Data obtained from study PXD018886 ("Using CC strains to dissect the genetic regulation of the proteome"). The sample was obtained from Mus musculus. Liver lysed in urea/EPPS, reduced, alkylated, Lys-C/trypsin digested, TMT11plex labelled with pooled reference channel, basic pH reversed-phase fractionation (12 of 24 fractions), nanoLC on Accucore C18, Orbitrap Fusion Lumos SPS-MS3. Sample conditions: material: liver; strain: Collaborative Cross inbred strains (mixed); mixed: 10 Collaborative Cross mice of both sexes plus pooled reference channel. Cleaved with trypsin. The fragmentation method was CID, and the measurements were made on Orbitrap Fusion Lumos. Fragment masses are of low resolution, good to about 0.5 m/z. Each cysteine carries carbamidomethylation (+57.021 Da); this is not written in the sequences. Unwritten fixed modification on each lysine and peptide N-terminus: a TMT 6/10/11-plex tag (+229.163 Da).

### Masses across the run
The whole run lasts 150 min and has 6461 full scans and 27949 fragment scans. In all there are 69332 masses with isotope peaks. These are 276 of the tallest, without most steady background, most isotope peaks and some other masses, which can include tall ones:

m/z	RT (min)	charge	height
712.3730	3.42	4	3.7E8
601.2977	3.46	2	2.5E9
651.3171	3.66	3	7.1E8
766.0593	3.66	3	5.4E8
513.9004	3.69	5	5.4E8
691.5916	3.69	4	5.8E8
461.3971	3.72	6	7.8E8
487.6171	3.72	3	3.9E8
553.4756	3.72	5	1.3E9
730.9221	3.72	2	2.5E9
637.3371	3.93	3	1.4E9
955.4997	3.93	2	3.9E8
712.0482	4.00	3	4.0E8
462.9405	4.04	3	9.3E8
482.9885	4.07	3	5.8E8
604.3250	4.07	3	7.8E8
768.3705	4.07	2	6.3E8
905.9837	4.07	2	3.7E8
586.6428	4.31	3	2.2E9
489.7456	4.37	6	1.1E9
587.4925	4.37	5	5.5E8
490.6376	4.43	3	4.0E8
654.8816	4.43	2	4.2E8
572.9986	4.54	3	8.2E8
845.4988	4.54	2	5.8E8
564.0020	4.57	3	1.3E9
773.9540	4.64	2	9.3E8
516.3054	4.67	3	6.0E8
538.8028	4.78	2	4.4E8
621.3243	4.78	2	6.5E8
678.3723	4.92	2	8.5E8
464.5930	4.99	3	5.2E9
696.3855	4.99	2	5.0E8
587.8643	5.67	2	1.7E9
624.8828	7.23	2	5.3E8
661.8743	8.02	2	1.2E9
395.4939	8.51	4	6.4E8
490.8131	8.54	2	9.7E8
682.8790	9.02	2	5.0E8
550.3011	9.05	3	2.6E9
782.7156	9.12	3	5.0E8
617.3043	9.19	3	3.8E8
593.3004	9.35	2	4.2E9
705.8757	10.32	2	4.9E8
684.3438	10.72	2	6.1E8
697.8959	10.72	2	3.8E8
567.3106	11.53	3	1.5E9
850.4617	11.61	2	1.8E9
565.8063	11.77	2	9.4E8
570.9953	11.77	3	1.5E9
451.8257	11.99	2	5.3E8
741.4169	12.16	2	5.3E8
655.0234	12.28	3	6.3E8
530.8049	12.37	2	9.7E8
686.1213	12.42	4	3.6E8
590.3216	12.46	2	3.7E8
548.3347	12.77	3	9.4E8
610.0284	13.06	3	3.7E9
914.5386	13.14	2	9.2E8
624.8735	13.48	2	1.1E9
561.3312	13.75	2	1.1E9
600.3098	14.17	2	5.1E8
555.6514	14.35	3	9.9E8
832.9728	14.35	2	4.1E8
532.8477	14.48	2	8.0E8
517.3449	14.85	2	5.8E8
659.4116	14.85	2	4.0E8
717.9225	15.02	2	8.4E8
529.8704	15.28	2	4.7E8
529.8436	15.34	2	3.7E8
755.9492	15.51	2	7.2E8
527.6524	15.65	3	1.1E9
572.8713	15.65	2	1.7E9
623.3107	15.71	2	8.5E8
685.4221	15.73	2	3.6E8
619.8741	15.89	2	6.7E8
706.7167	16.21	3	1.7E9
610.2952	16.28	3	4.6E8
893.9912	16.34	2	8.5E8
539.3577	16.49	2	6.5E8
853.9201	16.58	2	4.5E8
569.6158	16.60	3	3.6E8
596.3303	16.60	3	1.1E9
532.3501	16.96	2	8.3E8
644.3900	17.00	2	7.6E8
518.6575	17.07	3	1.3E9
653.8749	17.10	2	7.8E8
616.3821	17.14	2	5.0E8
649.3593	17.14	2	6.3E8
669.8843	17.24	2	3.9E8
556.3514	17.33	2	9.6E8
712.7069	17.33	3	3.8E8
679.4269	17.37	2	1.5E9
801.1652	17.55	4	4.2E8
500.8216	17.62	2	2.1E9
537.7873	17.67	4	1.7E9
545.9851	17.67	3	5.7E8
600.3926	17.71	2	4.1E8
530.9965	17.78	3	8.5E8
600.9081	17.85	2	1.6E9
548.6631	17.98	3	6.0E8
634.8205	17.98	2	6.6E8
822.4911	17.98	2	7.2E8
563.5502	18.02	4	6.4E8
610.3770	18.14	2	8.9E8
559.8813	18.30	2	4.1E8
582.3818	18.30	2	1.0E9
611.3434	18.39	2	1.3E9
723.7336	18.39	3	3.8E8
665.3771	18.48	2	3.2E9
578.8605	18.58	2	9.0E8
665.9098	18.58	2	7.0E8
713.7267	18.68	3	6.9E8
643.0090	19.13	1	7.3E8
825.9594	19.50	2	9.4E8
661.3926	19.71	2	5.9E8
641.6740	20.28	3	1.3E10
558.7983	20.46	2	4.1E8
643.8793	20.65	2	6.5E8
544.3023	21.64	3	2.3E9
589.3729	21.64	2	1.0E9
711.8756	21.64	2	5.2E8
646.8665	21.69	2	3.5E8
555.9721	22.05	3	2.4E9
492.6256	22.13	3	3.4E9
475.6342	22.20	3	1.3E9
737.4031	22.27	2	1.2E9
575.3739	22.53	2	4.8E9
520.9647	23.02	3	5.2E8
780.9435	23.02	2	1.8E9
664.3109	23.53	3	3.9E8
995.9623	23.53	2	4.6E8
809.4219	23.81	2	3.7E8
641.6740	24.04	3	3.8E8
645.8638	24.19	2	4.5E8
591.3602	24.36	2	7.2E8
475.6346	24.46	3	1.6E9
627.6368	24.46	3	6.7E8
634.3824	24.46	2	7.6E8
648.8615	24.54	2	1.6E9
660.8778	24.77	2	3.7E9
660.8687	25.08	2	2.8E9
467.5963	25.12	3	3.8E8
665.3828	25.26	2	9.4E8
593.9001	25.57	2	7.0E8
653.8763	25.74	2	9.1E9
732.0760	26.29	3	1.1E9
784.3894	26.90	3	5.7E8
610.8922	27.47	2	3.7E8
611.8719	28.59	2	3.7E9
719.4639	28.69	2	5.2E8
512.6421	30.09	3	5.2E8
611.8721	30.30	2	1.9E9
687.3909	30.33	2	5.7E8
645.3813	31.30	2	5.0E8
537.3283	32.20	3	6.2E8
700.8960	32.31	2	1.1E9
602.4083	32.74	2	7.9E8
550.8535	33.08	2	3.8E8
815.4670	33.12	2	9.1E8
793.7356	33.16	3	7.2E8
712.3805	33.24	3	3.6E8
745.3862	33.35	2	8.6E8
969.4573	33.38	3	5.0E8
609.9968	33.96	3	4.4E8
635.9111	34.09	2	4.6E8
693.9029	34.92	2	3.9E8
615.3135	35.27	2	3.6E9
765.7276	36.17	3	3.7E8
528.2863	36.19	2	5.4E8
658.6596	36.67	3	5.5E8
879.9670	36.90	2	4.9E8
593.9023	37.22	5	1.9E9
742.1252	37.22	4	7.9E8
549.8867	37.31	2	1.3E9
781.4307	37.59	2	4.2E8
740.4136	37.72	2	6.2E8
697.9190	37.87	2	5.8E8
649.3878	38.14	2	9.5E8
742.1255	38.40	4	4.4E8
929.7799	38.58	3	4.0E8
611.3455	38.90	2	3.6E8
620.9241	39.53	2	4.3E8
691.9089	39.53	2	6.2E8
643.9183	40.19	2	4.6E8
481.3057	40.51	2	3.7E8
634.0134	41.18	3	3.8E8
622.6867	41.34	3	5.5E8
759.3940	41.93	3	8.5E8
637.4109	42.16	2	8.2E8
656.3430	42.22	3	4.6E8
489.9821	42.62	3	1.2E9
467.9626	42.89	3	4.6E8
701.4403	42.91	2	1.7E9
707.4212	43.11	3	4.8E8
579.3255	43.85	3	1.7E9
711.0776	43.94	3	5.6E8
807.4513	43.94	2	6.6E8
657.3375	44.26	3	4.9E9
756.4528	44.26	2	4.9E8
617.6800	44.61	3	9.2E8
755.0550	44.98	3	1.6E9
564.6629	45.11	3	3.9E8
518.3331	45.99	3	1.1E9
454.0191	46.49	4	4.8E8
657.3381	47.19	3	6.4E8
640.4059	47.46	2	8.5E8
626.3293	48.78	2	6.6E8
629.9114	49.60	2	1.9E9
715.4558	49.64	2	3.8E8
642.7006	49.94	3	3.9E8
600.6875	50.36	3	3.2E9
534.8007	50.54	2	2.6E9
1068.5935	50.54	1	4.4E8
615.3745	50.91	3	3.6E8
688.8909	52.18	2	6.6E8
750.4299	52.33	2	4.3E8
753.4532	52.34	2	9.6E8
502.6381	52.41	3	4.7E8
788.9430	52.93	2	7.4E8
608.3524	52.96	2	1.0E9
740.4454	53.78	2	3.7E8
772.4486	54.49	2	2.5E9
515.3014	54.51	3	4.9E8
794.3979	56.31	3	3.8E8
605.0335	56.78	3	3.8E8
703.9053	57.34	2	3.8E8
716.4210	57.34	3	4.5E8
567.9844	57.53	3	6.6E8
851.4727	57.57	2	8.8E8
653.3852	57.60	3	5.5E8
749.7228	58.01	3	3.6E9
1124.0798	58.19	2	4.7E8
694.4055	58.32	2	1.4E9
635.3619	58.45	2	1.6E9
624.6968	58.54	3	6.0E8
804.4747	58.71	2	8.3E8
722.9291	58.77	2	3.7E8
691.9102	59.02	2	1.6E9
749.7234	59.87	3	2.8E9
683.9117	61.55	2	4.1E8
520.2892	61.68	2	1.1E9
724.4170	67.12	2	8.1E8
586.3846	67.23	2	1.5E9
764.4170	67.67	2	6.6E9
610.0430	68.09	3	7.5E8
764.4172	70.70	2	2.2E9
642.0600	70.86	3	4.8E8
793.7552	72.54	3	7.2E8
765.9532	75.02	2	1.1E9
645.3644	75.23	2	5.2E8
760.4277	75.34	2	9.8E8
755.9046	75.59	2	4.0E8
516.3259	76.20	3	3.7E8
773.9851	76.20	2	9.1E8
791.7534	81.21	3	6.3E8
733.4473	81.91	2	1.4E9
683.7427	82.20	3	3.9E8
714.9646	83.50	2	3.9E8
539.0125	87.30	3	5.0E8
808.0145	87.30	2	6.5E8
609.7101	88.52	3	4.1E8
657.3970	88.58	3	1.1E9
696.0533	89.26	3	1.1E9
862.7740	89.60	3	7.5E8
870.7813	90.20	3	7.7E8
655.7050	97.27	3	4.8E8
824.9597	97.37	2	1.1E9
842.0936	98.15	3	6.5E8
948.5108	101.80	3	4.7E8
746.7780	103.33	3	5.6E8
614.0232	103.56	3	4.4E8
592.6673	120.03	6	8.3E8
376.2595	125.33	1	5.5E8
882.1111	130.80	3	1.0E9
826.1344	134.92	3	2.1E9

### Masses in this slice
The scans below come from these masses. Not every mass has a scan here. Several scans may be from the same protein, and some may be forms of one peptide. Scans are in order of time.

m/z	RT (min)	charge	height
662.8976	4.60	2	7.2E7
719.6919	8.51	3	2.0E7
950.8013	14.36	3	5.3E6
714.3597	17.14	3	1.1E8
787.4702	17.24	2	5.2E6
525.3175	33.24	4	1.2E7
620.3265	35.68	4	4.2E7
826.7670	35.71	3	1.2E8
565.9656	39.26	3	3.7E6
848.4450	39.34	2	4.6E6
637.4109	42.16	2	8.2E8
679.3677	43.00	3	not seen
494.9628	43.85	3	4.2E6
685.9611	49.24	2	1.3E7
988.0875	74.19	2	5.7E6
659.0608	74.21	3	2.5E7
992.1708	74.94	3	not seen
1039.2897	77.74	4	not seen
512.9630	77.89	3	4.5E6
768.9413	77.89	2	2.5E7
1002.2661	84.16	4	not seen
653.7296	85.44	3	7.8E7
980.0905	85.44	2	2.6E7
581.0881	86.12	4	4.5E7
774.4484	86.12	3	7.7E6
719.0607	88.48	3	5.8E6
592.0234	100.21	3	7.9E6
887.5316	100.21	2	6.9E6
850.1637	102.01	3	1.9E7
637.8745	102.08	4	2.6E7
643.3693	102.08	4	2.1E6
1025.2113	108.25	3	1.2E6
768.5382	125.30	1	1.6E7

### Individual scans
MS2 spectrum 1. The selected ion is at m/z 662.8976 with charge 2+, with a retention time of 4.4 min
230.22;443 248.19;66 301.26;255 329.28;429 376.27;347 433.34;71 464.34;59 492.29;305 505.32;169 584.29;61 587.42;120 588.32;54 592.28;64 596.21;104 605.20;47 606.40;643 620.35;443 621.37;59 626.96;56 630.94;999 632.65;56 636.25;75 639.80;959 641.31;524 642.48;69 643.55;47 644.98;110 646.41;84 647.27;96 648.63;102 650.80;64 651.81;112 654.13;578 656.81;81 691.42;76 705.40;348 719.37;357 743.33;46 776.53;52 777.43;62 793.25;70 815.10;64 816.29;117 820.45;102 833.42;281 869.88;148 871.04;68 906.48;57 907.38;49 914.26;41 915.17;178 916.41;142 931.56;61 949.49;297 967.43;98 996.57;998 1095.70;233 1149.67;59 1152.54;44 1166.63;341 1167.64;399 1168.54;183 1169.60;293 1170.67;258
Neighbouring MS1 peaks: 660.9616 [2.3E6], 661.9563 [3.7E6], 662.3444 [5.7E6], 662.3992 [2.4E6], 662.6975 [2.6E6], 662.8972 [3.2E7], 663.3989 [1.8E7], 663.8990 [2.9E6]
Interpretation: VYQVTEK
Assignment confidence: 99%
Annotated peaks:
y6	996.57
y3	606.40
parent-H2O^2	654.13
b3	620.35
b1	329.28
b4	719.37
y4	705.40
y1	376.27
b2	492.29
b6	949.49
y5	833.42
a1	301.26
y2	505.32
b5	820.45
a4	691.42
a3	592.28
b6-H2O	931.56
a2	464.34
b3 M+1	621.37

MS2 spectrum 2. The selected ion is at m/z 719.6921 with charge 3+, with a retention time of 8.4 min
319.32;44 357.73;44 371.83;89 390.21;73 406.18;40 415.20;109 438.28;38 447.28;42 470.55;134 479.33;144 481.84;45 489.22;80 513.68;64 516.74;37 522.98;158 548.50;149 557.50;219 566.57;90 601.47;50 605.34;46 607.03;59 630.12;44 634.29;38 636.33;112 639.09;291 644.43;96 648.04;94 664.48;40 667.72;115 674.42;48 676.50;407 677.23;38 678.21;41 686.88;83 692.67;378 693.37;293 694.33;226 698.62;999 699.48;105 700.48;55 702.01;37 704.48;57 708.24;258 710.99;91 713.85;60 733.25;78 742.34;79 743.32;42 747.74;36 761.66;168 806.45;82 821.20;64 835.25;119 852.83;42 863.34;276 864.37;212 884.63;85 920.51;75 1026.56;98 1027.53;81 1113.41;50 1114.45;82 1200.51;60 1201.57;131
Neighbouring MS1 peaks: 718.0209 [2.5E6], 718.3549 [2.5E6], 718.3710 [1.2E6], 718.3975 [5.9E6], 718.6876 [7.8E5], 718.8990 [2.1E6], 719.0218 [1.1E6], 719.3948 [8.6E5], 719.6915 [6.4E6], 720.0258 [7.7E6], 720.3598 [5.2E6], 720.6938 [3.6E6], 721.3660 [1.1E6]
Interpretation: M[+15.9949]VEHSQSSYGLGFVASGR
Assignment confidence: 99%
Annotated peaks:
b10^2	676.50
y7	693.37
y9	863.34
y14^2	708.24
y11^2	557.50
b12^2	761.66
b7^2	522.98
y11-H2O^2	548.50
b6^2	479.33
b13^2	835.25
y6	636.33
b5^2	415.20
y10	1026.56
b9^2	648.04
b8^2	566.57
b4^2	371.83
b14^2	884.63
y8	806.45
b8-NH3	1114.45
y10 M+1	1027.53
y5	489.22
b4	742.34
y4	390.21
parent-H2O^3	713.85
y12	1200.51
b3	605.34
b4 M+1	743.32

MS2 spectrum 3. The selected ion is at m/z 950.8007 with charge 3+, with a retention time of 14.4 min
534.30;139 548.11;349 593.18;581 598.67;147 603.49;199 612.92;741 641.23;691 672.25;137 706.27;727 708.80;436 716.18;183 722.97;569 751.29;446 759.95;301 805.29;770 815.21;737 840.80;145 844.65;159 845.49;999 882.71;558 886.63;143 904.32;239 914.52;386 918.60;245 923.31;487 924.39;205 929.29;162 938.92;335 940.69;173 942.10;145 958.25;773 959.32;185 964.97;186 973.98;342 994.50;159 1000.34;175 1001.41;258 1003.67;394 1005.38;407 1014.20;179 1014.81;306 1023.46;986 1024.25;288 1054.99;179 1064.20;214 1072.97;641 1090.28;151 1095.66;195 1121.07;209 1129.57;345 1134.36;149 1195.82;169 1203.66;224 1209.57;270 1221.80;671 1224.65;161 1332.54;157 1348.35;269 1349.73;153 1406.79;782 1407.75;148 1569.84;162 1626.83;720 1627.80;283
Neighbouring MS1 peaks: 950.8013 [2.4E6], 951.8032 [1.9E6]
Interpretation: SQTGLELHEGYGQSETVVICGNSR
Assignment confidence: 99%
Annotated peaks:
b6	845.49
b17^2	1023.46
y13	1406.79
y7	805.29
b9^2	612.92
b13^2	815.21
y6	706.27
y15	1626.83
b10^2	641.23
y11	1221.80
b18^2	1072.97
y5	593.18
b11^2	722.97
b15^2	923.31
b12^2	751.29
y9	1005.38
y18^2	1003.67
b15-H2O^2	914.52
b8^2	548.11
b19^2	1129.57
b16^2	973.98
y15 M+1	1627.80
b20^2	1209.57
y8	904.32
y22^2	1203.66
b18-H2O^2	1064.20
b8	1095.66
b16-H2O^2	964.97
b5	716.18
y14	1569.84
b9	1224.65
y18-H2O^2	994.50
y12-NH3	1332.54
y12	1349.73
y10	1134.36
y13 M+1	1407.75

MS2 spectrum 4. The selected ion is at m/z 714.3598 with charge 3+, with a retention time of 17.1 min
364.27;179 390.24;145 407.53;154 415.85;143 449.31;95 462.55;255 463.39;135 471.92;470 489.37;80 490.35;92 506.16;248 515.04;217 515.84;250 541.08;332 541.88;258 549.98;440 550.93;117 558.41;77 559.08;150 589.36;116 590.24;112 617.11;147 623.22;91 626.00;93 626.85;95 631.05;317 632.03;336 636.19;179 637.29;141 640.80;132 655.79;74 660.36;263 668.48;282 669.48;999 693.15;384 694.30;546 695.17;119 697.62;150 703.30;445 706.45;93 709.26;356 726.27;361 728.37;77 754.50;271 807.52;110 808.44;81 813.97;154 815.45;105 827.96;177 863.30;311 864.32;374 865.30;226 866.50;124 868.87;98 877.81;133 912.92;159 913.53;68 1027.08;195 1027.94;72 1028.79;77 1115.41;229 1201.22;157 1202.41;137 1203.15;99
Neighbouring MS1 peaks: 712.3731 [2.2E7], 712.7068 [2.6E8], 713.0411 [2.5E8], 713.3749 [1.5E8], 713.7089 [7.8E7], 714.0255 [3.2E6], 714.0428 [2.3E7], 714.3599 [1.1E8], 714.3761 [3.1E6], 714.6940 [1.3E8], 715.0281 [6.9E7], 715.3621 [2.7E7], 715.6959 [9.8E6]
Compared with scan 2, this peptide measures about 16.00 Da lighter. Recurring here: scan 2's y6, y7 and y9. Shifted by that mass, divided by the ion's charge: that scan's b4 to 726.27, b8^2 to 558.41, b10^2 to 668.48.
Interpretation: MVEHSQSSYGLGFVASGR
Assignment confidence: 99%
Annotated peaks:
y7	693.15
b4	726.27
y9	863.30
b10^2	668.48
b8	1115.41
y6	636.19
b8^2	558.41
y13-H2O^2	655.79

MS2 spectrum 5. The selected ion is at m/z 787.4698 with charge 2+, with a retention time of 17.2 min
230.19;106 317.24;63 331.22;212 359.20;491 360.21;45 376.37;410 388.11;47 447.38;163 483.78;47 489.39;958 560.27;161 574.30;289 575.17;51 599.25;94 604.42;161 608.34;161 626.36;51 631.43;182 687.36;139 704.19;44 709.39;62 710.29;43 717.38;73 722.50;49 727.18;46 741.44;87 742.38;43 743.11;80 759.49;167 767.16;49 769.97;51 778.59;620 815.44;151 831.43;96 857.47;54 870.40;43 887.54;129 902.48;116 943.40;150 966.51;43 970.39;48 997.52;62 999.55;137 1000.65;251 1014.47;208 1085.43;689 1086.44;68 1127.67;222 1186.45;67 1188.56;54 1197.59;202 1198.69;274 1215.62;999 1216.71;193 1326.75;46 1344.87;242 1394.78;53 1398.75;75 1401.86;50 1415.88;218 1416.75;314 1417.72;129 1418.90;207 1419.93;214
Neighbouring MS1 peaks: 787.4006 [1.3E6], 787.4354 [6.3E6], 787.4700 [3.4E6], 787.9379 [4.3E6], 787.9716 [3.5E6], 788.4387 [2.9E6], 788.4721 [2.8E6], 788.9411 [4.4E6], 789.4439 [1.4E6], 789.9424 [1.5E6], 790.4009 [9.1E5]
Interpretation: SAGELQQALAK
Assignment confidence: 99%
Annotated peaks:
parent-H2O^2	778.59
y1-NH3	359.20
y1	376.37
b4	574.30
b10	1198.69
y7	1000.65
b9	1127.67
b8	1014.47
y4	631.43
y5	759.49
y2	447.38
y3	560.27
b6	815.44
b7	943.40
b5	687.36
y6	887.54
y5-H2O	741.44
b1	317.24
b8-NH3	997.52
b4 M+1	575.17
b2	388.11

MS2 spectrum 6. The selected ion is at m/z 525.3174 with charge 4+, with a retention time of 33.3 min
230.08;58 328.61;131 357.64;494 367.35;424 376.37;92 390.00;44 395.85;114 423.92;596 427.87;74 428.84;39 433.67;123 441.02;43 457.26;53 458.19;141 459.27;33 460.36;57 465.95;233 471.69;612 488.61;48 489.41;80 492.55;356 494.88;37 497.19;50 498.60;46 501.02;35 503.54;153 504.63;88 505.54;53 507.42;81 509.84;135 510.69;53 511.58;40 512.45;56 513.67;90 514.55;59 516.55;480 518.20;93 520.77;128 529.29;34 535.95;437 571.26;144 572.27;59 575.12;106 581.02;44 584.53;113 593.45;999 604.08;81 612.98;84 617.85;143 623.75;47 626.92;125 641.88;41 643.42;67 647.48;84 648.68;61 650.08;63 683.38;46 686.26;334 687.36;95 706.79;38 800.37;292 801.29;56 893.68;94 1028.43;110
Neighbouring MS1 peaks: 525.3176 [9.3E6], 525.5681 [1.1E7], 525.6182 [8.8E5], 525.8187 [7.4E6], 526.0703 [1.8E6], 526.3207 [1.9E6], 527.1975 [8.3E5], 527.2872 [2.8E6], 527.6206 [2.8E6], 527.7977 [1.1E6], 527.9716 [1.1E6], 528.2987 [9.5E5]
Interpretation: EVLDNLDSHLKK
Assignment confidence: 99%
Annotated peaks:
y6^2	593.45
y8^3	471.69
y3^2	423.92
y5^2	535.95
y2^2	367.35
y4^2	492.55
b4	686.26
b5	800.37
b3	571.26
b9-H2O^2	617.85
b2	458.19
y9^3	509.84
parent-H2O^4	520.77
b9^2	626.92
y7^3	433.67
y6^3	395.85
b7	1028.43
b4 M+1	687.36
b3 M+1	572.27
b5 M+1	801.29
b6^2	457.26
b10^2	683.38
y8^2	706.79
b2 M+1	459.27

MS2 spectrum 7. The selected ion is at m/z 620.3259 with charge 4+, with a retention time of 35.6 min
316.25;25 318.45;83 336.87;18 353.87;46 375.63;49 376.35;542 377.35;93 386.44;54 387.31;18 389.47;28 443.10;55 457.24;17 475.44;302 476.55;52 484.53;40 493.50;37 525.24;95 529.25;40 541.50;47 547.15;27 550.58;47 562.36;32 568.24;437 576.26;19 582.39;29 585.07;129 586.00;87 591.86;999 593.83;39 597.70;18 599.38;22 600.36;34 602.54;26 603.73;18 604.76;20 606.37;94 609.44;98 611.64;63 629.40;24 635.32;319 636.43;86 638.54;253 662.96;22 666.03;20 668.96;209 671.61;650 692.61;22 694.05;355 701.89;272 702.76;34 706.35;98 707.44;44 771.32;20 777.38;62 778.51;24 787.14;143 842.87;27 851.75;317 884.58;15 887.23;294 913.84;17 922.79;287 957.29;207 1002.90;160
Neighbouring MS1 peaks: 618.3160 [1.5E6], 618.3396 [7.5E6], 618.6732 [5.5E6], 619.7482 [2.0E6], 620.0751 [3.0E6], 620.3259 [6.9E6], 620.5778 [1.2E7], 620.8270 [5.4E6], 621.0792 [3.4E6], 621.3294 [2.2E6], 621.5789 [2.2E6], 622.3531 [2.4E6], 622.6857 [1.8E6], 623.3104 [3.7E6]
Interpretation: YHAAVLTNSAEWEAACVK
Assignment confidence: 99%
Annotated peaks:
y1	376.35
b11^2	694.05
y3	635.32
b13^2	851.75
y2	475.44
b14^2	887.23
b15^2	922.79
b16^2	1002.90
b12^2	787.14
b9-H2O^2	585.07
y4	706.35
y1 M+1	377.35
y3 M+1	636.43
y3^2	318.45
y5	777.38
y2 M+1	476.55
y4 M+1	707.44
b9^2	593.83
y5 M+1	778.51
b10^2	629.40
b5	771.32

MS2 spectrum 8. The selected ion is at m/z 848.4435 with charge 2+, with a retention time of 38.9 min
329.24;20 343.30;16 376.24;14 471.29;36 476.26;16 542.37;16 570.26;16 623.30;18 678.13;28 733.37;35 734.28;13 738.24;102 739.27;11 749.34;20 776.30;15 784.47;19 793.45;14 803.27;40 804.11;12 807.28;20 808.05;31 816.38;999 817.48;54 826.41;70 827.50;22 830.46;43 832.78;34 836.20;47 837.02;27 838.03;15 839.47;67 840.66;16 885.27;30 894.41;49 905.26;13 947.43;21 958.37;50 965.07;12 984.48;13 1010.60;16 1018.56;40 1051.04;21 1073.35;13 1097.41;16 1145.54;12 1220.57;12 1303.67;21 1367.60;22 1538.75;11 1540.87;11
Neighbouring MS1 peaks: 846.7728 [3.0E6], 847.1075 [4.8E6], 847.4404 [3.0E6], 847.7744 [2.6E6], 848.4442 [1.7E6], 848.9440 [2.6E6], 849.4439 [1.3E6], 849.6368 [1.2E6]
Interpretation: VFFDTGNYM[+15.9949]K
Assignment confidence: 90%
Annotated peaks:
b4	738.24
y6	958.37
y9	1367.60
b9-NH3	1303.67
y1	376.24
b4 M+1	739.27

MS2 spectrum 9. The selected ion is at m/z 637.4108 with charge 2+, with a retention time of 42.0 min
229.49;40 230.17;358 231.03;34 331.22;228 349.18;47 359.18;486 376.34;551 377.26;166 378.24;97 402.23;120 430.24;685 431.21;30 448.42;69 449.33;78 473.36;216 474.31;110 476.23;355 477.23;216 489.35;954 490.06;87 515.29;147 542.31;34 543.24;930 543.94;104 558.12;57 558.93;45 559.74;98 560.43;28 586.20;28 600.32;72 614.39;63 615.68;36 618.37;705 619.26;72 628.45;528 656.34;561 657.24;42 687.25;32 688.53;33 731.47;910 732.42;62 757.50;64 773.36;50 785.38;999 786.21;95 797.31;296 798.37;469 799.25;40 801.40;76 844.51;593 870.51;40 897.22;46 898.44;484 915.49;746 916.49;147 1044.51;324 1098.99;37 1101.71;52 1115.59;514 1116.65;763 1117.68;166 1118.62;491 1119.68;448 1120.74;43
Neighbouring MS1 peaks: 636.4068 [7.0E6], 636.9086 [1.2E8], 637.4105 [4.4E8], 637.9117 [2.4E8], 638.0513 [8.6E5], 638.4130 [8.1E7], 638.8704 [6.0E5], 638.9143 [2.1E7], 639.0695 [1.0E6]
Interpretation: EALLELK
Assignment confidence: 90%
Close rivals: EAILELK, 10%
The I/L forms fit the peaks equally well.
Annotated peaks (first sequence):
b5	785.38
y2	489.35
b3	543.24
y4	731.47
y6	915.49
y3	618.37
b2	430.24
y5	844.51
b4	656.34
y1	376.34
parent-H2O^2	628.45
b1	359.18
b6	898.44
a1	331.22
y1 M+1	377.26
y6 M+1	916.49
a3	515.29
a2	402.23
b5 M+1	786.21
y3 M+1	619.26
y3-H2O	600.32
a5	757.50
y4 M+1	732.42
b4 M+1	657.24
a6	870.51
b2 M+1	431.21

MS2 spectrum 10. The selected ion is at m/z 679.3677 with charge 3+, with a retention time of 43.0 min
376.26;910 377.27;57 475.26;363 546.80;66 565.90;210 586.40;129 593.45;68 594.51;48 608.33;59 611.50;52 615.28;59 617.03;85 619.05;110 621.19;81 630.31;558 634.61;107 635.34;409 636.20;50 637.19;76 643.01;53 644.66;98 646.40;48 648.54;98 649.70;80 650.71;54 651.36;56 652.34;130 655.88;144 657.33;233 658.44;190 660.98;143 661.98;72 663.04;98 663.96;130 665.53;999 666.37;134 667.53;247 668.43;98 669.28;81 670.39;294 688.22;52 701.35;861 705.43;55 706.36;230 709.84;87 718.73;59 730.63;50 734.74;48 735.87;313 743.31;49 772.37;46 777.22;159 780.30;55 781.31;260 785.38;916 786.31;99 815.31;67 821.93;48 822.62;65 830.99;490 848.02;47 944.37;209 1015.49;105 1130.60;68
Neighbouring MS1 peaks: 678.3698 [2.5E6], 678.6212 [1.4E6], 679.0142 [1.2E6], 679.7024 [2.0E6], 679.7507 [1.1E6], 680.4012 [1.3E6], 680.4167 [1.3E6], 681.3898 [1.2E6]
Compared with scan 7, the neutral mass is about 442.19 Da lighter. Recurring here: scan 7's y1, y2, y3 and y4. Shifted by that mass, divided by the ion's charge: that scan's b12^2 to 565.90 (b8^2 here), b13^2 to 630.31 (b9^2 here), b15^2 to 701.35 (b11^2 here), b16^2 to 781.31 (b12^2 here).
Interpretation: VLTNSAEWEAACVK
Assignment confidence: 99%
Annotated peaks:
b10^2	665.53
y1	376.26
b11^2	701.35
b9^2	630.31
b13^2	830.99
y3	635.34
y2	475.26
b12^2	781.31
b4	657.33
y4	706.36
b8^2	565.90
b7	944.37
b8	1130.60
b6	815.31
y7^2	546.80
y1 M+1	377.27
y3 M+1	636.20
b13-H2O^2	821.93
b12-H2O^2	772.37

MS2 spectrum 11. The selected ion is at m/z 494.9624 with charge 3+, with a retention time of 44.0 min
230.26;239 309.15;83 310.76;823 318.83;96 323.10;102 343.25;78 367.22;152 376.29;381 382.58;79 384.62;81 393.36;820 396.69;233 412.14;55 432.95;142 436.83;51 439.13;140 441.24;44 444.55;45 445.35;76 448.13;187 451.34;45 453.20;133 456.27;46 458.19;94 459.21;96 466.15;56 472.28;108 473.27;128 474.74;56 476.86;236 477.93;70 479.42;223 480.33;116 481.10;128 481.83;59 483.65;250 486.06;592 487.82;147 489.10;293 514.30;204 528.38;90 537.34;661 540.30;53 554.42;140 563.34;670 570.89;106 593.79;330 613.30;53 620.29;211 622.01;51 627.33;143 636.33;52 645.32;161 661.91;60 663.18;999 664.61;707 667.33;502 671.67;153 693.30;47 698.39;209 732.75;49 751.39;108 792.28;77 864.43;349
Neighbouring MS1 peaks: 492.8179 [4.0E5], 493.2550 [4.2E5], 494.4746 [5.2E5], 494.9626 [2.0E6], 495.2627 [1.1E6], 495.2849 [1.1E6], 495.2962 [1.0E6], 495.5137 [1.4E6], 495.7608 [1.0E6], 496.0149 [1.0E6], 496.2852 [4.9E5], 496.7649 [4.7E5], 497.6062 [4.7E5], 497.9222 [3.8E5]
Interpretation: no peptide assigned

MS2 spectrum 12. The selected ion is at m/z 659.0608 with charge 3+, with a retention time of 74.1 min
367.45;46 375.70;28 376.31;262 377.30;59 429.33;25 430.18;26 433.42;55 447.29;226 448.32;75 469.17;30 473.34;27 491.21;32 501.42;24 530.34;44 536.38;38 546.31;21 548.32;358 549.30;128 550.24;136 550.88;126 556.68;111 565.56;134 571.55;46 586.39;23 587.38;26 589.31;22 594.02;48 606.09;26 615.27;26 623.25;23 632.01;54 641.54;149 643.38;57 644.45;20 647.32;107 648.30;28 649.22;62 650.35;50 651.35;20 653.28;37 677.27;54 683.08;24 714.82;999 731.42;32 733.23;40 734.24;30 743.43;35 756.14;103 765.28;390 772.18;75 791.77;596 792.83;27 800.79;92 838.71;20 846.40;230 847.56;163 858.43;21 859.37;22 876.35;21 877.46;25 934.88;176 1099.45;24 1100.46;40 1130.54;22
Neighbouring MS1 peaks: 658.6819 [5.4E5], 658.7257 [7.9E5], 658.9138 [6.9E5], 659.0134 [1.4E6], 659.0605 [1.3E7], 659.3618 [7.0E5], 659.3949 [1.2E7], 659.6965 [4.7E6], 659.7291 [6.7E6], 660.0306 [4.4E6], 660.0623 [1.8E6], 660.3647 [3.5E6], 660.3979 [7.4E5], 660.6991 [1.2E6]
Interpretation: TGVVM[+15.9949]IPGVSQLTAK
Assignment confidence: 99%
Annotated peaks:
b12^2	714.82
b14-H2O^2	791.77
b13^2	765.28
y3	548.32
y1	376.31
b6	846.40
y2	447.29
b9^2	550.24
y9^2	565.56
y3 M+1	549.30
y9-H2O^2 or y9-NH3^2	556.68
b13-H2O^2	756.14
b14^2	800.79
y2 M+1	448.32
y1 M+1	377.30
y4-H2O	643.38
y3-H2O	530.34
b4	586.39

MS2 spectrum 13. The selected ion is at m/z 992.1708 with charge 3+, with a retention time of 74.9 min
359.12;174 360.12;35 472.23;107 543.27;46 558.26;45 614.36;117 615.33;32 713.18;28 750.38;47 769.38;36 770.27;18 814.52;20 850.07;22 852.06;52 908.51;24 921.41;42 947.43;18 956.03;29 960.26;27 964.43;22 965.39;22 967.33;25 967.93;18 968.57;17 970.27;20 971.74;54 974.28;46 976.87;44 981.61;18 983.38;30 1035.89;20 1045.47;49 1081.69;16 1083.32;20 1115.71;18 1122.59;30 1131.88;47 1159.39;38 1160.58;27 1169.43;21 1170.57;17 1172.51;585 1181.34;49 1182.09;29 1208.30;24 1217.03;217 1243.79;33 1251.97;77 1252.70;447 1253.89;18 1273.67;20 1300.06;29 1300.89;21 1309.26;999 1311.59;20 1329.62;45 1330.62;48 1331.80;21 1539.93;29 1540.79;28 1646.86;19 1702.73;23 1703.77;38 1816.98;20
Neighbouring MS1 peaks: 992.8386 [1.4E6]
Interpretation: TLNPNPTDSCPLYLNCATVAALPSR
Assignment confidence: 90%
Annotated peaks:
b19-H2O^2	1172.51
b20^2	1217.03
y3	359.12
y6	614.36
y4	472.23
b21^2	1251.97
b13^2	852.06
y5	543.27
b3	558.26
b10	1329.62
y11	1159.39
b5	769.38
y3 M+1	360.12
y6 M+1	615.33
b18-H2O^2	1122.59
b14^2	908.51
b13	1702.73
b9	1169.43
b10-H2O	1311.59
b5 M+1	770.27
b9 M+1	1170.57

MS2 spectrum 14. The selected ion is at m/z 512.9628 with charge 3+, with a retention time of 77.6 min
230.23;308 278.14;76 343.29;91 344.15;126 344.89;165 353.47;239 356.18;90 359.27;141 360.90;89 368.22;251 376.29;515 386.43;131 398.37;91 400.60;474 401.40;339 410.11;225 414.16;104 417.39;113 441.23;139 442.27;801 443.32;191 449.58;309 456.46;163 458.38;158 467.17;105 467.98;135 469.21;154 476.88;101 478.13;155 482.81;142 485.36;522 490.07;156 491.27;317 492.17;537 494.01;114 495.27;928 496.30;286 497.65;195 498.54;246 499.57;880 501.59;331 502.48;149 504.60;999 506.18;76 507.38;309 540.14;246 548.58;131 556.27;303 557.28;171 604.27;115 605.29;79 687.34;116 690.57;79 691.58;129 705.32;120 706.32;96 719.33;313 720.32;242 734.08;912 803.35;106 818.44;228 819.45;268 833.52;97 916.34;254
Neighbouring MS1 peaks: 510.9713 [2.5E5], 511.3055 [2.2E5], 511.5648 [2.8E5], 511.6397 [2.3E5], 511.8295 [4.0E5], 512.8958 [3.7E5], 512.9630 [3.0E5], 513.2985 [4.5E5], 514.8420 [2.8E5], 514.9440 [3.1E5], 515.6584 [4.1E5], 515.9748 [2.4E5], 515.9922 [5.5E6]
Interpretation: FQVTLYNPLGR
Assignment confidence: 90%
Annotated peaks:
y4	442.27
b6^2	491.27
y6	719.33
y5	556.27
b5	818.44
y4 M+1	443.32
b7^2	548.58
b4	705.32
b4-H2O	687.34
b3	604.27
y8^2	467.17

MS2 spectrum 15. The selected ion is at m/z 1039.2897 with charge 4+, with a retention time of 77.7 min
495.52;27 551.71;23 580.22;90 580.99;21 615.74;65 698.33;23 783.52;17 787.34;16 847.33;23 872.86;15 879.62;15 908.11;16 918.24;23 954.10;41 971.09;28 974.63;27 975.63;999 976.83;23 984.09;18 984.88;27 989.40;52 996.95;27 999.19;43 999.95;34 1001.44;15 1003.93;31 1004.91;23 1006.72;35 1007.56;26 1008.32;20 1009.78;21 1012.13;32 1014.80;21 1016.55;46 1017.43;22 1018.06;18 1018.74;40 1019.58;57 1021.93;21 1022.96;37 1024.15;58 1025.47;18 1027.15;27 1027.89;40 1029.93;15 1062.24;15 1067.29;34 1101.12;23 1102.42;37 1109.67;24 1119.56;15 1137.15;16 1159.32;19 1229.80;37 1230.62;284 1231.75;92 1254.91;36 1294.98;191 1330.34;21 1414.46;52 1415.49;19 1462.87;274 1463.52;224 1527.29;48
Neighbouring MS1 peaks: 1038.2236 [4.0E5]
Interpretation: EEETEAAIGAPPAAPEGPETKPVLMPLTEGPGAEGPR
Assignment confidence: 90%
Annotated peaks:
y27^3	975.63
b10	1230.62
y27^2	1462.87
y23^2	1294.98
b10 M+1	1231.75
b9^2	580.22
b7	989.40
y26^2	1414.46
b8	1102.42
b5	847.33
b6	918.24
y24^2	1330.34

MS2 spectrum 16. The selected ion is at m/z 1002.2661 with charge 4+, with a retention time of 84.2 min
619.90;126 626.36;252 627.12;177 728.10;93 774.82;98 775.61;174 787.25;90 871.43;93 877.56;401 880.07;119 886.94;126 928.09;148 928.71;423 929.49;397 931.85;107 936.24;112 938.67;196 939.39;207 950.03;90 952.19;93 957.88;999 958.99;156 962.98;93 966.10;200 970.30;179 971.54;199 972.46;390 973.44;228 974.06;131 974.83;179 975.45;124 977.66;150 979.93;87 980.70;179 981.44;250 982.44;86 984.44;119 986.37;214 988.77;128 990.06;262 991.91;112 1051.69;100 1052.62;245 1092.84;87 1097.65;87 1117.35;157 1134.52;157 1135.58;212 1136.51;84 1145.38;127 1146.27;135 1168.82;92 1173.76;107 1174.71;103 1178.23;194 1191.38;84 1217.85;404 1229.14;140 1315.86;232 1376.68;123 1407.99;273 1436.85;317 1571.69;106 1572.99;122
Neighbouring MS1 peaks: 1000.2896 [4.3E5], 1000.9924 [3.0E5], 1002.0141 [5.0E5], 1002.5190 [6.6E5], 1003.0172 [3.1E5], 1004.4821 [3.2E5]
Interpretation: GLLSQN[+0.9840]GSFGPSPVSGGECSPPLPAEPPGRPLSATLSR picked at isotope +2
Assignment confidence: 60%
Annotated peaks:
y29^3	957.88
y18^2	928.71
y26^3	877.56
y19^2	972.46
b9	1134.52
y22^2	1145.38
y17^2	880.07
y23^2 or b10-H2O	1173.76
b14 or b30-H2O^2	1571.69

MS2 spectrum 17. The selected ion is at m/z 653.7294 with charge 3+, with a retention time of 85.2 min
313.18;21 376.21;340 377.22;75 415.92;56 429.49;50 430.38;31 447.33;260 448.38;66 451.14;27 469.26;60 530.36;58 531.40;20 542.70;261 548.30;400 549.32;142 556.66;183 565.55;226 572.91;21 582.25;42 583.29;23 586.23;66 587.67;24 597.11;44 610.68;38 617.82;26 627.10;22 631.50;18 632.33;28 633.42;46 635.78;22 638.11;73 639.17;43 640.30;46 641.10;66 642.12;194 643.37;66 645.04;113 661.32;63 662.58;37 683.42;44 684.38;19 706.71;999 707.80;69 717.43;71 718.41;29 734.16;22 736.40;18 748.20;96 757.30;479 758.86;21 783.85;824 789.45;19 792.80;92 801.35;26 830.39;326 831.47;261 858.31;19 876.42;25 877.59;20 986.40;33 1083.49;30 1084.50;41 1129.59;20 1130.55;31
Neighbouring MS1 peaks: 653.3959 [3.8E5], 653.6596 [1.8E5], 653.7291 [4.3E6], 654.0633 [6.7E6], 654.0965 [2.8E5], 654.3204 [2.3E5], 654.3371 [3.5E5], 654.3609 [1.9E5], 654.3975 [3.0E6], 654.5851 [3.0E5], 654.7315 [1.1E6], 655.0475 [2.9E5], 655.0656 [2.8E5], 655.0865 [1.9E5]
Against scan 12, the neutral mass is about 15.99 Da lighter. The peaks in common include that scan's b4, y1, y2, y3 and y9^2. Shifted by that mass, divided by the ion's charge: scan 12's b6 to 830.39, b9^2 to 542.70, b12^2 to 706.71, b13^2 to 757.30, b14^2 to 792.80.
Interpretation: TGVVMIPGVSQLTAK
Assignment confidence: 99%
Annotated peaks:
b12^2	706.71
b13^2	757.30
y3	548.30
y1	376.21
b6	830.39
b9^2	542.70
y2	447.33
y9^2	565.55
y9-H2O^2 or y9-NH3^2	556.66
y3 M+1	549.32
b13-H2O^2	748.20
b14^2	792.80
y1 M+1	377.22
b5	717.43
y2 M+1	448.38
b4	586.23
y4-H2O	643.37
y4	661.32
b3-H2O	469.26
y3-H2O	530.36
b9	1083.49
b5 M+1	718.41
y6	876.42
y9	1129.59
y3-H2O M+1	531.40
y5	789.45

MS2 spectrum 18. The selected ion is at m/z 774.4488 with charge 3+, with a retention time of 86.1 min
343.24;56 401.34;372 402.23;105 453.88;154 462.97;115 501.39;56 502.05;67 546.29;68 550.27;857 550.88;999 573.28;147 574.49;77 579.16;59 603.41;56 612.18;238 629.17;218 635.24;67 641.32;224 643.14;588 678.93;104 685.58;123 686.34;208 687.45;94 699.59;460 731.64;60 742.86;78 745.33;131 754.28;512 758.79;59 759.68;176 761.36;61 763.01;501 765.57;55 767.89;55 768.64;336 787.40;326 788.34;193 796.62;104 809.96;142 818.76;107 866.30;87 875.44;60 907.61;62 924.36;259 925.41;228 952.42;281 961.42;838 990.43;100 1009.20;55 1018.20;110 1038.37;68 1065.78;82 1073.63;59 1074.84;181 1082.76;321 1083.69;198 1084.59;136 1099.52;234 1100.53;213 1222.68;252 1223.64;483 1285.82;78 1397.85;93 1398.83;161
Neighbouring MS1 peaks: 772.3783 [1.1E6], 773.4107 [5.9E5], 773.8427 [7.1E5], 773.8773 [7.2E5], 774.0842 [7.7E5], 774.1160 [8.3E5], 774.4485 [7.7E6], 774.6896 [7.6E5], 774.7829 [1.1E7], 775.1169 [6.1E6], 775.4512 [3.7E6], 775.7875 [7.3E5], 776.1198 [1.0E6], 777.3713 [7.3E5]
Interpretation: LFRPVAADGQLHTLGDLLR
Assignment confidence: 99%
Annotated peaks:
b8^2	550.27
b16^2	961.42
b10^2	643.14
b11^2	699.59
y3	401.34
parent-H2O^3	768.64
y7	787.40
b16-NH3^2 or b16-H2O^2	952.42
y8	924.36
y11	1222.68
y11^2	612.18
b8	1099.52
b16^3	641.32
y6	686.34
y7 M+1	788.34
y5	573.28
y8^2	462.97
b13^2	818.76
y3 M+1	402.23
b17^3	678.93
y18^2	990.43
y6 M+1	687.45
b11	1397.85
b14^2	875.44
b9^2	579.16
b12-H2O^2	758.79
b1	343.24
b12^2	767.89

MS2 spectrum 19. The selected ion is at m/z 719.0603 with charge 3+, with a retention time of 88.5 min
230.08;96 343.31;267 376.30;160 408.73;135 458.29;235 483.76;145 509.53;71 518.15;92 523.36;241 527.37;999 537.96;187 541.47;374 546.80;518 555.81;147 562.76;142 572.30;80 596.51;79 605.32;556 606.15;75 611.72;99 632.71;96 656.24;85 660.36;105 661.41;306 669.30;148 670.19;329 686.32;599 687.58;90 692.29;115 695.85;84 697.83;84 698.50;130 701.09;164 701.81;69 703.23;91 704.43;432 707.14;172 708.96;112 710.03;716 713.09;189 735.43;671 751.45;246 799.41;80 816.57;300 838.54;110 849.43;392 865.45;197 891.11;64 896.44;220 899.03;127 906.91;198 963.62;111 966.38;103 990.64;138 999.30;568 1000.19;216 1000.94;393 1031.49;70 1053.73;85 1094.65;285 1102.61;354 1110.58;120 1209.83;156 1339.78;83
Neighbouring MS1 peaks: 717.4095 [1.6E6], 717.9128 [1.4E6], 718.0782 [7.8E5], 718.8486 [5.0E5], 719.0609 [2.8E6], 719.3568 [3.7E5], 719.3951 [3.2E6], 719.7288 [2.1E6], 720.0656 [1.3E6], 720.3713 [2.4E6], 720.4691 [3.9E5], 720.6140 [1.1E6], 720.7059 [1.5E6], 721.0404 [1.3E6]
Interpretation: no reliable match

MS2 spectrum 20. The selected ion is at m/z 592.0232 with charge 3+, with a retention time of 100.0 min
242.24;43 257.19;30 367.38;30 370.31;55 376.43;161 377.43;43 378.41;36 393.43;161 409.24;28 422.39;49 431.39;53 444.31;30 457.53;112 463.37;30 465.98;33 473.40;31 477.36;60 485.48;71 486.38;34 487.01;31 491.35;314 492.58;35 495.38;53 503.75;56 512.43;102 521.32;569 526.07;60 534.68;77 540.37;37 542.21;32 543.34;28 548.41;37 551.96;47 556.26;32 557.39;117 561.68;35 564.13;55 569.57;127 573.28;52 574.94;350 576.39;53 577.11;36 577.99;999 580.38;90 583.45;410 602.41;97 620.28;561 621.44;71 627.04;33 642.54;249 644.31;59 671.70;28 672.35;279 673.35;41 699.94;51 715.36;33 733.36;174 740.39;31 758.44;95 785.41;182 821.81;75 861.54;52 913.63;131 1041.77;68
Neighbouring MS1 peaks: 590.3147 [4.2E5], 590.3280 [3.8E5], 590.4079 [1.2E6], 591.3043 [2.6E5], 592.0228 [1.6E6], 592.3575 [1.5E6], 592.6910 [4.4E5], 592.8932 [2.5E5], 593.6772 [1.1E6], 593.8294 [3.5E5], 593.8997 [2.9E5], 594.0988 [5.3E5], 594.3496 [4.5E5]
Interpretation: MVLVLQQLEDK
Assignment confidence: 99%
Annotated peaks:
b8^2	577.99
b7^2	521.32
y3	620.28
y2	491.35
b4	672.35
b9^2	642.54
b5	785.41
y4	733.36
y1	376.43
b5^2	393.43
b6	913.63
b6^2	457.53
b7-H2O^2	512.43
y3-H2O	602.41
y3 M+1	621.44
b7	1041.77
y5^2	431.39
y6^2	495.38
y5	861.54
b3	573.28
y7^2	551.96
y1 M+1	377.43
b4 M+1	673.35

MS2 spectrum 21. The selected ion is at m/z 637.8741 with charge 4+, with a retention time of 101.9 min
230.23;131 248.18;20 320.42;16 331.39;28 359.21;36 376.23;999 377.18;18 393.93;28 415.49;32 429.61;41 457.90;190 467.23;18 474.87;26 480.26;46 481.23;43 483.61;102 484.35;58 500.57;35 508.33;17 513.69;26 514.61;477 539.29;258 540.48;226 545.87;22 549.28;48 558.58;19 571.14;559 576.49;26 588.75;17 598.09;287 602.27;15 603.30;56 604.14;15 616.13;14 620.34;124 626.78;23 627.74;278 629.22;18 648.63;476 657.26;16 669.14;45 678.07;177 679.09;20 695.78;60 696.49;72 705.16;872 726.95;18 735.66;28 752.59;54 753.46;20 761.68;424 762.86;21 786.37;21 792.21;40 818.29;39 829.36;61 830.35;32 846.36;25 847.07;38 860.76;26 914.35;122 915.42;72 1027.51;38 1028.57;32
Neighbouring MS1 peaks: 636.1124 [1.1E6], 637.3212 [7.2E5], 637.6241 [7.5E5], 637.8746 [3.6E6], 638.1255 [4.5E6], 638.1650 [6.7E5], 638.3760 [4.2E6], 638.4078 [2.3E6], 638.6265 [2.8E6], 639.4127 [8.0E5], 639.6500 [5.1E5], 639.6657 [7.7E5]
Interpretation: QVTVEAGILLTDLHPQLDK
Assignment confidence: 99%
Annotated peaks:
y1	376.23
y10^2	705.16
b9^2	571.14
y9^2	648.63
y11^2	761.68
y8^2	598.09
b10^2	627.74
b7^2	457.90
b11^2	678.07
b7	914.35
y6^2	483.61
b7 M+1	915.42
y5	829.36
b8	1027.51
y1-NH3	359.21
y5 M+1	830.35
y13^2	846.36
b5	786.37
y1 M+1	377.18

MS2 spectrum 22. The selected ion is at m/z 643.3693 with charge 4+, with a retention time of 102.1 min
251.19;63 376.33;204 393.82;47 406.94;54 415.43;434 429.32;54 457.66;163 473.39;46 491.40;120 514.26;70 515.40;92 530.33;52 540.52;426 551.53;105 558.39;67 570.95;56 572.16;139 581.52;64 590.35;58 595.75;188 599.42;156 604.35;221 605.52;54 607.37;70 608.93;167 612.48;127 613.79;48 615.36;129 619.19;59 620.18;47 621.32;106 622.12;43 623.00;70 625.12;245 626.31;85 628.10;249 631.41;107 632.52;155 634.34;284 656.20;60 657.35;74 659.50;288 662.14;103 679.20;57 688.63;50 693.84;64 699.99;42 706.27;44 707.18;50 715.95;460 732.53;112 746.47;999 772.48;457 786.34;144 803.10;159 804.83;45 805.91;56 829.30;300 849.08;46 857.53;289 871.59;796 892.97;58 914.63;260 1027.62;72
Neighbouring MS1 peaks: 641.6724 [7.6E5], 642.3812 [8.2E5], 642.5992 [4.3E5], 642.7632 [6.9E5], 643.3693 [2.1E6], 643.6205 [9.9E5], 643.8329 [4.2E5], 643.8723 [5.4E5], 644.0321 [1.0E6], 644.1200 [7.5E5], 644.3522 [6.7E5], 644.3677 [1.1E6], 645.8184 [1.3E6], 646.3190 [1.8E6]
Compared with scan 21, the neutral mass is about 21.98 Da heavier. Recurring here: that scan's b5, b7, b8, b9^2 and y1. Shifted by that mass, divided by the ion's charge: that scan's y8^2 to 608.93, y9^2 to 659.50, y10^2 to 715.95, y11^2 to 772.48.
Interpretation: QVTVEAGILLTDLHPQLDK + a sodium ion in place of a proton (+21.982 Da) (site open)
Assignment confidence: 90%
Annotated peaks:
b12^2	746.47
b14^2	871.59
y10^2	715.95
y11^2	772.48
y5^2	415.43
y7^2 or b3-H2O	540.52
y12^2 or y5	829.30
b6 or y13^2	857.53
y9^2	659.50
b7	914.63
y3	604.35
y1	376.33
y14^3	595.75
y8^2	608.93
b13^2	803.10
b5	786.34
y13^3	572.16
y2	491.40
y4	732.53
y11^3	515.40
b4	657.35
b8	1027.62
b3	558.39
y14^2	892.97
b9^2	570.95
y3 M+1	605.52
a3	530.33
y2-H2O	473.39

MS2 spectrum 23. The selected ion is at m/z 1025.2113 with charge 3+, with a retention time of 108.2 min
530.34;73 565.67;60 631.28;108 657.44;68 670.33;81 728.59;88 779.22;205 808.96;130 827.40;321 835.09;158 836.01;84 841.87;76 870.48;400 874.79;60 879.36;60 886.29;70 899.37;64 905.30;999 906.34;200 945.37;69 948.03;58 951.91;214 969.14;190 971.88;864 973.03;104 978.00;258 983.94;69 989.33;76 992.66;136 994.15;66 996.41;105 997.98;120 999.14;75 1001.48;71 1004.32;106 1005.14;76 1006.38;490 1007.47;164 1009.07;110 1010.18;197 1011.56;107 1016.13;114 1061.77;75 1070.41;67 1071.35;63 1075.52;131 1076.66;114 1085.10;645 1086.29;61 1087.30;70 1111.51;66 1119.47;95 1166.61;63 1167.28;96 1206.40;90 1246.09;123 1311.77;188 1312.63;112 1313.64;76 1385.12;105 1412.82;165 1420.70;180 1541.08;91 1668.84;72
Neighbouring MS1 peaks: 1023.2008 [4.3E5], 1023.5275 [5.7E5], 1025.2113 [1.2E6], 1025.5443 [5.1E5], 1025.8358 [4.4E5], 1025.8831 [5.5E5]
Interpretation: TQATPVPLEFVQQAQSLTPQDYNLR
Assignment confidence: 99%
Annotated peaks:
y7	905.30
b18^2	1085.10
y8	1006.38
b14^2	870.48
b6	827.40
b16^2	978.00
y7 M+1	906.34
b16-H2O^2	969.14
b11	1412.82
y8 M+1	1007.47
b13^2	835.09
y18^2	1075.52
b21-H2O^2	1246.09
b4	631.28
y9	1119.47
y10	1206.40
y8-NH3	989.33
b3	530.34
b13	1668.84
y16-H2O^2	945.37
b9	1166.61

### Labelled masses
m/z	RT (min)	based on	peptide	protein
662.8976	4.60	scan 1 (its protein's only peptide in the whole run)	VYQVTEK	Mia3 (rests on one peptide)
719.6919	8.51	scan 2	M[+15.9949]VEHSQSSYGLGFVASGR	Acsm5
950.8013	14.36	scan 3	SQTGLELHEGYGQSETVVICGNSR	Acsm5
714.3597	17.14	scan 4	MVEHSQSSYGLGFVASGR	Acsm5
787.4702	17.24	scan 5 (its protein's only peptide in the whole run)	SAGELQQALAK	Golga4 (rests on one peptide)
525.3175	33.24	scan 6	EVLDNLDSHLKK	Gulo
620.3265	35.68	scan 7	YHAAVLTNSAEWEAACVK	Npepl1
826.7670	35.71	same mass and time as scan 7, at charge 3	YHAAVLTNSAEWEAACVK	Npepl1
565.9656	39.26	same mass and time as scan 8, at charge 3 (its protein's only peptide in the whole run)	VFFDTGNYM[+15.9949]K	Ugt1a5 (rests on one peptide)
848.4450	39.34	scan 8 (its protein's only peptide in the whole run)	VFFDTGNYM[+15.9949]K	Ugt1a5 (rests on one peptide)
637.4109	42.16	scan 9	EALLELK	Gulo
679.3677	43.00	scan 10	VLTNSAEWEAACVK	Npepl1
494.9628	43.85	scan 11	no label	-
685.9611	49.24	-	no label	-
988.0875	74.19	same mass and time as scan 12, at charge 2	TGVVM[+15.9949]IPGVSQLTAK	Acsm5
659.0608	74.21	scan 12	TGVVM[+15.9949]IPGVSQLTAK	Acsm5
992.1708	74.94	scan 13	TLNPNPTDSCPLYLNCATVAALPSR	Npepl1
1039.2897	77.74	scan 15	EEETEAAIGAPPAAPEGPETKPVLMPLTEGPGAEGPR	Trim28
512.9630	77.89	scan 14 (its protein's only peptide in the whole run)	FQVTLYNPLGR	Man2b1 (rests on one peptide)
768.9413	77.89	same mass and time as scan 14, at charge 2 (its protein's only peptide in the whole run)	FQVTLYNPLGR	Man2b1 (rests on one peptide)
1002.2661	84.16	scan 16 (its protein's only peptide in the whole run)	GLLSQN[+0.9840]GSFGPSPVSGGECSPPLPAEPPGRPLSATLSR picked at isotope +2 (uncertain)	Mia3, if the peptide is right (rests on one peptide)
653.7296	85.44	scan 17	TGVVMIPGVSQLTAK	Acsm5
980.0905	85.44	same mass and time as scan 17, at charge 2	TGVVMIPGVSQLTAK	Acsm5
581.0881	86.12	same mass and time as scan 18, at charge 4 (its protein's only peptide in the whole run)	LFRPVAADGQLHTLGDLLR	Atg5 (rests on one peptide)
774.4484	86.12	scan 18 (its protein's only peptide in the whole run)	LFRPVAADGQLHTLGDLLR	Atg5 (rests on one peptide)
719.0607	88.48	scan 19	no label	-
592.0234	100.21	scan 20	MVLVLQQLEDK	Gstt2
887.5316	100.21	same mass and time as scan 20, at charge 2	MVLVLQQLEDK	Gstt2
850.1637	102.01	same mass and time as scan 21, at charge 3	QVTVEAGILLTDLHPQLDK	Gulo
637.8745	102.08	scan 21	QVTVEAGILLTDLHPQLDK	Gulo
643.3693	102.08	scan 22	QVTVEAGILLTDLHPQLDK, carrying a sodium ion in place of a proton (+21.982 Da) at an undetermined site	Gulo
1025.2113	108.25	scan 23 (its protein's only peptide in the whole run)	TQATPVPLEFVQQAQSLTPQDYNLR	Prrc1 (rests on one peptide)
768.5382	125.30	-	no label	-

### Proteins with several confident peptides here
- Scans 2, 3, 4, 12 and 17: 3 peptides of Acyl-coenzyme A synthetase ACSM5, mitochondrial (Acsm5, Q8BGA8). These scans cover residues 137-151, 238-255 and 359-382 of its 578 residues.
- Scans 6, 9, 21 and 22: 3 peptides of L-gulonolactone oxidase (Gulo, P58710). These scans cover residues 84-102, 201-212 and 318-324 of its 440 residues.
- Scans 7, 10 and 13: 3 peptides of Probable aminopeptidase NPEPL1 (Npepl1, Q6NSR8). These scans cover residues 58-82 and 382-399 of its 524 residues.